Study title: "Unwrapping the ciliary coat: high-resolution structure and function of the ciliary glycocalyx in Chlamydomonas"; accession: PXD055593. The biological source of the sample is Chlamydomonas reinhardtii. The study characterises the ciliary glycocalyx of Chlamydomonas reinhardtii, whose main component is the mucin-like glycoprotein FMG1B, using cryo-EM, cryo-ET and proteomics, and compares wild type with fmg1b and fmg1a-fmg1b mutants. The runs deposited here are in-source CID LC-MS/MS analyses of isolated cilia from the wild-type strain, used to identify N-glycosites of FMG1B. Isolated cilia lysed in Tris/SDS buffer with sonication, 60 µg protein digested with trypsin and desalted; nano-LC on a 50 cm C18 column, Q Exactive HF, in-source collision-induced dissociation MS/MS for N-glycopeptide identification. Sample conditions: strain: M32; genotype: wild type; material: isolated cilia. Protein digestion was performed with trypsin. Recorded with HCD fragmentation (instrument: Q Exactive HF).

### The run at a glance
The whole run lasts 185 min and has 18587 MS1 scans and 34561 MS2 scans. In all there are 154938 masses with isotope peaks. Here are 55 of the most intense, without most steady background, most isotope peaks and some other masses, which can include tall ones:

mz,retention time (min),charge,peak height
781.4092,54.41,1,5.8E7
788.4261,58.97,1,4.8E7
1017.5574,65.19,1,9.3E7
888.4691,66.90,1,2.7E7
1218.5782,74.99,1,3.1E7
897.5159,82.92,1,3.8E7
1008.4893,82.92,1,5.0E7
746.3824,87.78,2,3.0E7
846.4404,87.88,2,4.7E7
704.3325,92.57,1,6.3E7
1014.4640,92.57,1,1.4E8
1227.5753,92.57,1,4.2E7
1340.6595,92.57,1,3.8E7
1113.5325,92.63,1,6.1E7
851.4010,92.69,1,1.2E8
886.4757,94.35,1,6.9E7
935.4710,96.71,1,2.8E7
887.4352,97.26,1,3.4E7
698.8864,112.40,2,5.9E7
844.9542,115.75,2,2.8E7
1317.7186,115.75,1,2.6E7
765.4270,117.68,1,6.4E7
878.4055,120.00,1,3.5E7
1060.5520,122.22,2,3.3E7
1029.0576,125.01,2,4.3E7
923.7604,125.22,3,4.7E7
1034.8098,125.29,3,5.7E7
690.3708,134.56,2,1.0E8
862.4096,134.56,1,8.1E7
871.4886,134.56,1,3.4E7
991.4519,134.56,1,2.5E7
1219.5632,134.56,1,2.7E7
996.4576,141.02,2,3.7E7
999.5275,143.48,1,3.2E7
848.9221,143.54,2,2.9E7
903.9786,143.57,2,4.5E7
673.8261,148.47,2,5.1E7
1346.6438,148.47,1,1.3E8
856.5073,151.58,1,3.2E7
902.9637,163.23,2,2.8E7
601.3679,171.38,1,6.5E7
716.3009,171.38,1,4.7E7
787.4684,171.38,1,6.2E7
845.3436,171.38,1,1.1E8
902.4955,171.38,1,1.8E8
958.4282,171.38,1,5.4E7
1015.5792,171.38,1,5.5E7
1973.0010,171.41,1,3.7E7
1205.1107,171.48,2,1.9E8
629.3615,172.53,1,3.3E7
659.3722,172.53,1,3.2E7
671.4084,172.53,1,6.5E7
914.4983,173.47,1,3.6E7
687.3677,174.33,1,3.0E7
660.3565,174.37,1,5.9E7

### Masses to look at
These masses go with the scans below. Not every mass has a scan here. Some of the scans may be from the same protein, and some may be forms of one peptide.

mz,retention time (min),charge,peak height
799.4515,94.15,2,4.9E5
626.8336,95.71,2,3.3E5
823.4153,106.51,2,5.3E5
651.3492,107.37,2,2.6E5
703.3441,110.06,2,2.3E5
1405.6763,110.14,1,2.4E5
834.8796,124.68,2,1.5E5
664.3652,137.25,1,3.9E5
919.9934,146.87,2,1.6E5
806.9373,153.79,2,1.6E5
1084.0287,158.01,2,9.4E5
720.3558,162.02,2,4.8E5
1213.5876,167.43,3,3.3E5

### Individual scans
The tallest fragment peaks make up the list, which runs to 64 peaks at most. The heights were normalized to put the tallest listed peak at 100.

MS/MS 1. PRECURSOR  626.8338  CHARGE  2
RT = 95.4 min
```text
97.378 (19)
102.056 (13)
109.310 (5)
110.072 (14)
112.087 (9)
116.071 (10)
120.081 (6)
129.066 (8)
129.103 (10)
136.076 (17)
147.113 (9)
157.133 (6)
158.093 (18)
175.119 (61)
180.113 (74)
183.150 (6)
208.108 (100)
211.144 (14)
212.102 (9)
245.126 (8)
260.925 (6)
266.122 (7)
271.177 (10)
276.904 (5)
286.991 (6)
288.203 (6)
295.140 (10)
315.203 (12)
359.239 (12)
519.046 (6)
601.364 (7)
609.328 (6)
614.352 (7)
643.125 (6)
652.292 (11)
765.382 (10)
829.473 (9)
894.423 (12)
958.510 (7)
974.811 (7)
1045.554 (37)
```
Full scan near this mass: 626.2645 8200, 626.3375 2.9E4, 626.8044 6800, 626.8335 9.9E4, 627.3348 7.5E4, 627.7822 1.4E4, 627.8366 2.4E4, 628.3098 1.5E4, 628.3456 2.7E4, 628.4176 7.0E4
Peaks accounted for: no assignments
Possible sequences: not identified

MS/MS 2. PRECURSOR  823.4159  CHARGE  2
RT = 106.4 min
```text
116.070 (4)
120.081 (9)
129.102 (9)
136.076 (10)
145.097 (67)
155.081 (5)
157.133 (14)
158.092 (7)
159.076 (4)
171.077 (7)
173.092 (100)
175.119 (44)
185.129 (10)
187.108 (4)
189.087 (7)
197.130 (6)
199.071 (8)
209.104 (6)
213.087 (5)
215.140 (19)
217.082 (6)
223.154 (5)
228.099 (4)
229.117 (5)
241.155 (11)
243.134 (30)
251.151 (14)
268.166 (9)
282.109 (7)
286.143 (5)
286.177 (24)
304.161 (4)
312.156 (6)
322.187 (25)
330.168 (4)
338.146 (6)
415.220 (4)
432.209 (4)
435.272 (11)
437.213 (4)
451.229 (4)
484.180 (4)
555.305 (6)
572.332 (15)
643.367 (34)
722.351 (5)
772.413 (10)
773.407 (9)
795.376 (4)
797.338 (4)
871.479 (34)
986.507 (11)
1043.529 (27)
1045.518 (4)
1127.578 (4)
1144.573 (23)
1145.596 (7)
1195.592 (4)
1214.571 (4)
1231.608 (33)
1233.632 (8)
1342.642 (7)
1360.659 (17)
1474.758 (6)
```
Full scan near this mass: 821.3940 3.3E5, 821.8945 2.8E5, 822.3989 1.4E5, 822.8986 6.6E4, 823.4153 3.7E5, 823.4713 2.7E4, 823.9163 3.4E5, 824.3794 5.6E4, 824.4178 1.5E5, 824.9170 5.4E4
Peaks accounted for:
175.119  y1 +R
322.187  y2 +F
435.272  y3 +L
572.332  y4 +H
643.367  y5 +A
772.413  y6 +E
871.479  y7 +V
986.507  y8 +D
1043.529  y9 +G
1144.573  y10 +T
1231.608  y11 +S
1360.659  y12 +E
173.092  b2 +TA
286.177  b3 +L
415.220  b4 +E
158.092  y1-NH3
555.305  y4-NH3
1214.571  y11-NH3
1342.642  y12-H2O
155.081  b2-H2O
268.166  b3-H2O
145.097  a2
157.133  internal-AL-CO
159.076  internal-TG
171.077  internal-ST-H2O
185.129  internal-AL
189.087  internal-ST
199.071  internal-ES-H2O
209.104  internal-AH
215.140  internal-LE-CO
217.082  internal-ES
223.154  internal-HL-CO
229.117  internal-VE
243.134  internal-LE
251.151  internal-HL
312.156  internal-LES-H2O
330.168  internal-LES
338.146  internal-EAH
437.213  internal-VEAH
451.229  internal-EAHL
120.081  F immonium
Possible sequences:
- TALESTGDVEAHLFR, probability 99%
Source protein: NAD(P)H dehydrogenase (quinone) (CHLRE_10g456000v5, A8I0H0)

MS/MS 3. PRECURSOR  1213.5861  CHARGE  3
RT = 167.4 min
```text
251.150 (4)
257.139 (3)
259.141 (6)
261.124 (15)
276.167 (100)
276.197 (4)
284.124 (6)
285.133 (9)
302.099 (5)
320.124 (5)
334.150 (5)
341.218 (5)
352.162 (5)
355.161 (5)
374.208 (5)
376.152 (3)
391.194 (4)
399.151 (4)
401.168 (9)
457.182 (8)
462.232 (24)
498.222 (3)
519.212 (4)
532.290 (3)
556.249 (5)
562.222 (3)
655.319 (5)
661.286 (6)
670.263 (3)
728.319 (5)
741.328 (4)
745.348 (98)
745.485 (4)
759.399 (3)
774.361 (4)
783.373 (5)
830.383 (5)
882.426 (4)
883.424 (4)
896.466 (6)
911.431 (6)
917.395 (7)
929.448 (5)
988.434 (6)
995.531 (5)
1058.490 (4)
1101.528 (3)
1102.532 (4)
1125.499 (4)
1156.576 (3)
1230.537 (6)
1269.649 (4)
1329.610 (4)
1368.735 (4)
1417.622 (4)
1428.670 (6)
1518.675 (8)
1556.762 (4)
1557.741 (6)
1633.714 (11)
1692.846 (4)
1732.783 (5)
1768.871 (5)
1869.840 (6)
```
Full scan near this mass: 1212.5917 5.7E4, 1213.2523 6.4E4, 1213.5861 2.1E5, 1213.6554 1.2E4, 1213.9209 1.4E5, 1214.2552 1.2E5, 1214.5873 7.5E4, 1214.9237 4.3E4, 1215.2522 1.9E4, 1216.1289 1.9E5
Peaks accounted for:
276.167  y2 +TR
391.194  y3 +D
462.232  y4 +A
745.348  y7 +PAD
917.395  y9 +GD
988.434  y10 +A
1101.528  y11 +L
1417.622  y14 +GC(+57.02)V
1518.675  y15 +T
1633.714  y16 +D
1732.783  y17 +V
1869.840  y18 +H
401.168  b4
498.222  b5 +P
661.286  b6 +Y
774.361  b7 +I
911.431  b8 +H
1058.490  b9 +F
1230.537  b11 +GD
1329.610  b12 +V
1428.670  b13 +V
1556.762  b14 +Q
1768.871  b16 +LV
259.141  y2-NH3
728.319  y7-NH3
1102.532  b20-NH3 2+
251.150  internal-IH
257.139  internal-HF-CO
261.124  internal-PY
284.124  internal-DPA
285.133  internal-HF
302.099  internal-ADD
320.124  internal-FGD
341.218  internal-VQL
352.162  internal-HVD
355.161  internal-PADA
374.208  internal-PYI
376.152  internal-DPY
399.151  internal-ADDP
457.182  internal-HFGD
Possible sequences:
- VADDPYIHFGDVVQLVHVDTGC(+57.02)VLAGDPADADTR selected as M+1, probability 98%
Source protein: Uncharacterized protein (CHLRE_13g564400v5, A8HRH3)

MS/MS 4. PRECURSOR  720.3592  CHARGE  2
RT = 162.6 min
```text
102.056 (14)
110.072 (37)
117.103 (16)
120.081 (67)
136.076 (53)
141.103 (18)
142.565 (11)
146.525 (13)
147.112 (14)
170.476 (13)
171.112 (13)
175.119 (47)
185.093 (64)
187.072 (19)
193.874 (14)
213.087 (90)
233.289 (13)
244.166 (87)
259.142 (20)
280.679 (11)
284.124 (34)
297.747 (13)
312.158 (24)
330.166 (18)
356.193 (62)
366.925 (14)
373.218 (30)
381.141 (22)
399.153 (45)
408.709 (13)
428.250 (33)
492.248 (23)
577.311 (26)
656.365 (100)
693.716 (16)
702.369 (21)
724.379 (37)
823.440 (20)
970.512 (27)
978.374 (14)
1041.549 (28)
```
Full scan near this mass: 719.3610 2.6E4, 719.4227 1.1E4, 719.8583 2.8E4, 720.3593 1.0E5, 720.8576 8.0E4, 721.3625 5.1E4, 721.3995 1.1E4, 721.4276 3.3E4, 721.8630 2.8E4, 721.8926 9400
Peaks accounted for:
175.119  y1 +R
373.218  y3 +PT
577.311  y5 +GF
724.379  y6 +F
823.440  y7 +V
970.512  y8 +F
1041.549  y9 +A
213.087  b2 +PD
284.124  b3 +A
399.153  b4 +D
259.142  y2-NH3
356.193  y3-NH3
381.141  b4-H2O
185.093  a2
187.072  internal-DA
120.081  F immonium
Possible sequences:
- PDADAFVFGFPTR, probability 99%
Source protein: NAD(P)H dehydrogenase (quinone) (CHLRE_10g456000v5, A8I0H0)

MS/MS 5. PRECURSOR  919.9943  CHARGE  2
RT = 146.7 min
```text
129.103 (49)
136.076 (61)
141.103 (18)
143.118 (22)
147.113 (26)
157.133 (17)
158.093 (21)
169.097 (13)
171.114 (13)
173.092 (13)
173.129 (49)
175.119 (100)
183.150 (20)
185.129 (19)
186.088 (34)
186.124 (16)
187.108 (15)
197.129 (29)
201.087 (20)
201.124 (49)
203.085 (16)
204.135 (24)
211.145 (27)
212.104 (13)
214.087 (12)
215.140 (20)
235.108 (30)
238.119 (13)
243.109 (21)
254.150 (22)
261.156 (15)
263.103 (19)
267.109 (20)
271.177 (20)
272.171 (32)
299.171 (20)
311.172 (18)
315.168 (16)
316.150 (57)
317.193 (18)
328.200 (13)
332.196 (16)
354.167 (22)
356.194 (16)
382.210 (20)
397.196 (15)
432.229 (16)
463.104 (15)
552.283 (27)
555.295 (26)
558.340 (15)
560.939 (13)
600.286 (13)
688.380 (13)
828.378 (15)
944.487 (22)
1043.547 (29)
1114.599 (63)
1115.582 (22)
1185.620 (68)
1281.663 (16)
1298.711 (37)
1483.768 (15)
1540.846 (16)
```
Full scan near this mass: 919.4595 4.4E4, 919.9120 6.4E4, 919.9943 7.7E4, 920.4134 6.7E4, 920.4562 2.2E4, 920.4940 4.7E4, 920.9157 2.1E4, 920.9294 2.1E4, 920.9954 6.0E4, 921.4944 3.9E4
Peaks accounted for:
175.119  y1 +R
317.193  y3 +AA
558.340  y5 +LQ
944.487  y8 +QEE
1043.547  y9 +V
1114.599  y10 +A
1185.620  y11 +A
1298.711  y12 +L
1483.768  y14 +GQ
186.088  b3 +AGG
299.171  b4 +L
356.194  b5 +G
1281.663  b14
158.093  a3
271.177  a4
328.200  a5
243.109  internal-GGQ
Possible sequences:
- AGGLGGQLAAVQEELQAAR, probability 99%
Source protein: Leucine zipper transcription factor-like protein 1 (182390p, A8HYK1)

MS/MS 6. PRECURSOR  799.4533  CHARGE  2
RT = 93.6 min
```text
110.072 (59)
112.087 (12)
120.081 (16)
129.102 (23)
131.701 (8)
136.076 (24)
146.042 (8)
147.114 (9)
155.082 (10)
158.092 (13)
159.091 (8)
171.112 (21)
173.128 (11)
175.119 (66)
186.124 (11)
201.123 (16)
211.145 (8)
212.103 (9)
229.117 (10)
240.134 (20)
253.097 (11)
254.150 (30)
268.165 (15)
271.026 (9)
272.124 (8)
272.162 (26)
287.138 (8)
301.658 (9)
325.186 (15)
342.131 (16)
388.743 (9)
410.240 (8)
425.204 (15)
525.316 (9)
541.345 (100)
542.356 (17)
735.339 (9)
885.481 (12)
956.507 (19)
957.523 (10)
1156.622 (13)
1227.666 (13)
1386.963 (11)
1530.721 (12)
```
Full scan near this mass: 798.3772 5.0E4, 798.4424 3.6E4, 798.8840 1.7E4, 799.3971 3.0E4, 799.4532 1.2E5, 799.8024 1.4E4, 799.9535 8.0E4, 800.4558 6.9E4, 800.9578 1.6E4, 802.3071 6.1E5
Peaks accounted for:
175.119  y1 +R
541.345  y5
885.481  y8 +TQD
956.507  y9 +A
1156.622  y11 +TV
1227.666  y12 +A
171.112  b2 +LG
272.162  b3 +T
158.092  y1-NH3
254.150  b3-H2O
173.128  internal-TV-CO
201.123  internal-TV
268.165  internal-PAV
112.087  R-NH3 immonium
Possible sequences:
- LGTVATVATQDPAVVR, probability 99%
Source protein: Leucine zipper transcription factor-like protein 1 (182390p, A8HYK1)

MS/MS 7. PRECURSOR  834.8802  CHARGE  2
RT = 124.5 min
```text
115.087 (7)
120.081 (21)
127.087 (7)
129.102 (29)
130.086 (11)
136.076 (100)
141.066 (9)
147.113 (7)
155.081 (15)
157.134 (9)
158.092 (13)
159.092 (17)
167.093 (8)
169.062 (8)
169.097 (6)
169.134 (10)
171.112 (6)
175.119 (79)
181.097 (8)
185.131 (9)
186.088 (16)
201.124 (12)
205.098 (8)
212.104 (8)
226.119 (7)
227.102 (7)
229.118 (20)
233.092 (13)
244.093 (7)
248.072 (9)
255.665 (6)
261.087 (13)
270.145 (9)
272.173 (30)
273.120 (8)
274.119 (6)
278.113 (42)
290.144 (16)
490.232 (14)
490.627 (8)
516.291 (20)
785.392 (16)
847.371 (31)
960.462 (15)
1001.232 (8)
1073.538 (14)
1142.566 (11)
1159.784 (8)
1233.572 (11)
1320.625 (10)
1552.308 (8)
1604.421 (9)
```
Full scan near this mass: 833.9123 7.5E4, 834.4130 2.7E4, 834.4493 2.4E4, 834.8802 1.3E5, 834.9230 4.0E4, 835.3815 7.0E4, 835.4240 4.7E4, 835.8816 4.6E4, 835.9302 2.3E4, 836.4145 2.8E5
Peaks accounted for:
175.119  y1 +R
290.144  y2 +D
490.232  y4 +AE
847.371  y7 +GNW
960.462  y8 +I
1073.538  y9 +L
1233.572  y10 +C(+57.02)
1320.625  y11 +S
278.113  b2 +YN
158.092  y1-NH3
273.120  y2-NH3
261.087  b2-NH3
171.112  internal-IG
186.088  internal-NA
248.072  internal-SC(+57.02)
136.076  Y immonium
159.092  W immonium
Possible sequences:
- YNASC(+57.02)LIGNWAEDR, probability 99%
Source protein: Uncharacterized protein (CHLRE_13g564400v5, A8HRH3)

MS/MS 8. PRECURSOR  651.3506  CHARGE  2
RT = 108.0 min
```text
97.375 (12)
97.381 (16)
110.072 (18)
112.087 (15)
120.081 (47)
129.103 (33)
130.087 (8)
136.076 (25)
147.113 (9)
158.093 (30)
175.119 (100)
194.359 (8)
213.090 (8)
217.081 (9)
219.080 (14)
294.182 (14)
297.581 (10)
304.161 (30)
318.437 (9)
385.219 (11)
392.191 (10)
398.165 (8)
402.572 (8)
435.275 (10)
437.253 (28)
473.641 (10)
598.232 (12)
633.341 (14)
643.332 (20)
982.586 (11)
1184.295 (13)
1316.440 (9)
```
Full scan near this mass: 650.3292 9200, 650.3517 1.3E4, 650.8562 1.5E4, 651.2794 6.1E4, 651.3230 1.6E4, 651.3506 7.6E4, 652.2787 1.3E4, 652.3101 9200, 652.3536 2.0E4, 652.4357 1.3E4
Peaks accounted for: no assignments
Possible sequences: unidentified

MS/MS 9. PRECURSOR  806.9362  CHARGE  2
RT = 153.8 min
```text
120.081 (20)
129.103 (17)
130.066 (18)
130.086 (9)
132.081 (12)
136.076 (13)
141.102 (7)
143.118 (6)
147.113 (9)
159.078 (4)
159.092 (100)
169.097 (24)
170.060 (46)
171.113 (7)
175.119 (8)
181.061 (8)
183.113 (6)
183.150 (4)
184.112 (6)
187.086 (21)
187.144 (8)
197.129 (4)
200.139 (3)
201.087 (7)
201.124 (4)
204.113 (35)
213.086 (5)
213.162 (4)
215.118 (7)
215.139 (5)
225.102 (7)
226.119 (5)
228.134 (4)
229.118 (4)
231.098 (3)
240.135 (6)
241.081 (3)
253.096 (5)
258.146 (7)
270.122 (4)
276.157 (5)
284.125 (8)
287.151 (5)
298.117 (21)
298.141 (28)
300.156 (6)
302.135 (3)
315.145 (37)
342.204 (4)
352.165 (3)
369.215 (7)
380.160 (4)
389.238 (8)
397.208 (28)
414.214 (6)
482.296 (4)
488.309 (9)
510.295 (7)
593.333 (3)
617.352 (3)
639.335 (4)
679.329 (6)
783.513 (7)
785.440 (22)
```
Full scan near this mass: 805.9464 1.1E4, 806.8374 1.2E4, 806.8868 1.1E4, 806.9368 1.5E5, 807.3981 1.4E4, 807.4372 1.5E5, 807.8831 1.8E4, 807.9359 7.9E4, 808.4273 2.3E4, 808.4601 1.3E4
Peaks accounted for:
147.113  y1 +K
276.157  y2 +E
389.238  y3 +L
488.309  y4 +V
617.352  y5 +E
785.440  y7 +PA
315.145  b2 +WQ
414.214  b3 +V
129.103  y1-H2O
130.086  y1-NH3
258.146  y2-H2O
298.117  b2-NH3
287.151  a2
284.125  internal-AET-H2O
298.141  internal-PAE
300.156  internal-VAE
302.135  internal-AET
342.204  internal-EVL
397.208  internal-PAEV
510.295  internal-PAEVL
639.335  internal-PAEVLE
159.092  W immonium
Possible sequences:
- WQVAETLPAEVLEK, probability 99%
Source protein: a variant or close relative of NAD(P)H dehydrogenase (quinone) (CHLRE_10g456000v5, A8I0H0)

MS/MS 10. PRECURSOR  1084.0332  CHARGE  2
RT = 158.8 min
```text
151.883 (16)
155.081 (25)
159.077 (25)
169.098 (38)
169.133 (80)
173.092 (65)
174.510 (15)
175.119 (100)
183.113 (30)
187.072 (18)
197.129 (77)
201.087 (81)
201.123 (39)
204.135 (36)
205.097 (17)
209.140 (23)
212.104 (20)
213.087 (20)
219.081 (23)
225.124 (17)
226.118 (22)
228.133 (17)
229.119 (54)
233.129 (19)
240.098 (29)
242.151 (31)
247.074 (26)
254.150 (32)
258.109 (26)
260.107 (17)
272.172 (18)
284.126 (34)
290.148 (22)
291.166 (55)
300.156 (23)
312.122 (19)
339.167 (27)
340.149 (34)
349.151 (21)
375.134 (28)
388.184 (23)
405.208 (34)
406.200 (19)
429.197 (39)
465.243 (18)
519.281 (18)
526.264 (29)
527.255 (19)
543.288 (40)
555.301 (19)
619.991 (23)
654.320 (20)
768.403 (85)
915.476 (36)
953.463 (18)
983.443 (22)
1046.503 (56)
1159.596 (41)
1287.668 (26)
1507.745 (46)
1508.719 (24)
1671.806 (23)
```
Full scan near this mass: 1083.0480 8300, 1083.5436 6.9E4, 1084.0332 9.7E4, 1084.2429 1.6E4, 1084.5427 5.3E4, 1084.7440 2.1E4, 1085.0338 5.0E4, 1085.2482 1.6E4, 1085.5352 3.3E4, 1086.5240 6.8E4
Peaks accounted for:
175.119  y1 +R
290.148  y2 +D
543.288  y5 +PGV
768.403  y7 +PQ
915.476  y8 +F
1046.503  y9 +M
1159.596  y10 +L
1287.668  y11 +Q
1507.745  y13 +GY
229.119  b2 +LD
300.156  b3 +A
526.264  y5-NH3
654.320  y6-NH3
201.123  a2
254.150  internal-PGV
284.126  internal-DAP
349.151  internal-GYQ
Possible sequences:
- LDAPVYGYQLMFPQPGVDR selected as M+1, probability 85%
- LDAPVYGYQ(+0.98)LMFPQPGVDR, probability 15%
Deamidation and a 13C precursor both add about 1 Da.
Source protein: FAP133 (DIC5, H6UI23)

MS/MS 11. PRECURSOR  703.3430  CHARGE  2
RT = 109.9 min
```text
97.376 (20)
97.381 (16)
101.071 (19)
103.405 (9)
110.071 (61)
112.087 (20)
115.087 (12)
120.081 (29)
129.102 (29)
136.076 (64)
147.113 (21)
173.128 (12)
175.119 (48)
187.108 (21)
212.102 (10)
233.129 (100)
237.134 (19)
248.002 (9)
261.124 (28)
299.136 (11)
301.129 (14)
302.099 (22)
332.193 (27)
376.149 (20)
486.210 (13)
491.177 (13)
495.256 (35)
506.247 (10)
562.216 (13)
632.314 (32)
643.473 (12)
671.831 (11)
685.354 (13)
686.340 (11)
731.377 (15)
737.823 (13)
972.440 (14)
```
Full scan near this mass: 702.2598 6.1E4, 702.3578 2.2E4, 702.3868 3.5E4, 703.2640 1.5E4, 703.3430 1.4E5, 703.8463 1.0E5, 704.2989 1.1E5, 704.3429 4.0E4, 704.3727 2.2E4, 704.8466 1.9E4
Peaks accounted for:
147.113  y1 +K
332.193  y3 +GQ
495.256  y4 +Y
632.314  y5 +H
731.377  y6 +V
261.124  b2 +PY
376.149  b3 +D
491.177  b4 +D
562.216  b5 +A
129.102  y1-H2O
233.129  a2
237.134  internal-VH
301.129  internal-HY
302.099  internal-DDA
486.210  internal-HYGQ
101.071  Q immonium
110.071  H immonium
136.076  Y immonium
Possible sequences:
- PYDDAIVHYGQK, probability 99%
Source protein: Uncharacterized protein (CHLRE_13g564400v5, A8HRH3)

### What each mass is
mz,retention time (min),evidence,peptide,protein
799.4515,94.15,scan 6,LGTVATVATQDPAVVR,Leucine zipper transcription factor-like protein 1 (A8HYK1)
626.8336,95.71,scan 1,unlabelled,-
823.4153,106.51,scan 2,TALESTGDVEAHLFR,NAD(P)H dehydrogenase (quinone) (A8I0H0)
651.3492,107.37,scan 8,unlabelled,-
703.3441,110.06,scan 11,PYDDAIVHYGQK,Uncharacterized protein (A8HRH3)
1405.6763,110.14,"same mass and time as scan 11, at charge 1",PYDDAIVHYGQK,Uncharacterized protein (A8HRH3)
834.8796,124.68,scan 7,YNASC(+57.02)LIGNWAEDR,Uncharacterized protein (A8HRH3)
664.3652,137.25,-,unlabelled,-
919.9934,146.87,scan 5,AGGLGGQLAAVQEELQAAR,Leucine zipper transcription factor-like protein 1 (A8HYK1)
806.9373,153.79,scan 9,WQVAETLPAEVLEK,a variant or close relative of NAD(P)H dehydrogenase (quinone) (A8I0H0)
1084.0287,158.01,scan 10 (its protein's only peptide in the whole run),LDAPVYGYQLMFPQPGVDR selected as M+1,DIC5 (rests on one peptide)
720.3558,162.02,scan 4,PDADAFVFGFPTR,NAD(P)H dehydrogenase (quinone) (A8I0H0)
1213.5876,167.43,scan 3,VADDPYIHFGDVVQLVHVDTGC(+57.02)VLAGDPADADTR selected as M+1,Uncharacterized protein (A8HRH3)

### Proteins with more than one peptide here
- Scans 2, 4 and 9: 3 peptides of NAD(P)H dehydrogenase (quinone) (CHLRE_10g456000v5, A8I0H0) or of its close relatives.
- Scans 3, 7 and 11: 3 peptides of Uncharacterized protein (CHLRE_13g564400v5, A8HRH3). These scans cover residues 7-20, 60-93 and 133-144 of its 403 residues.
- Scans 5 and 6: 2 peptides of Leucine zipper transcription factor-like protein 1 (182390p, A8HYK1). These scans cover residues 139-154 and 246-264 of its 326 residues.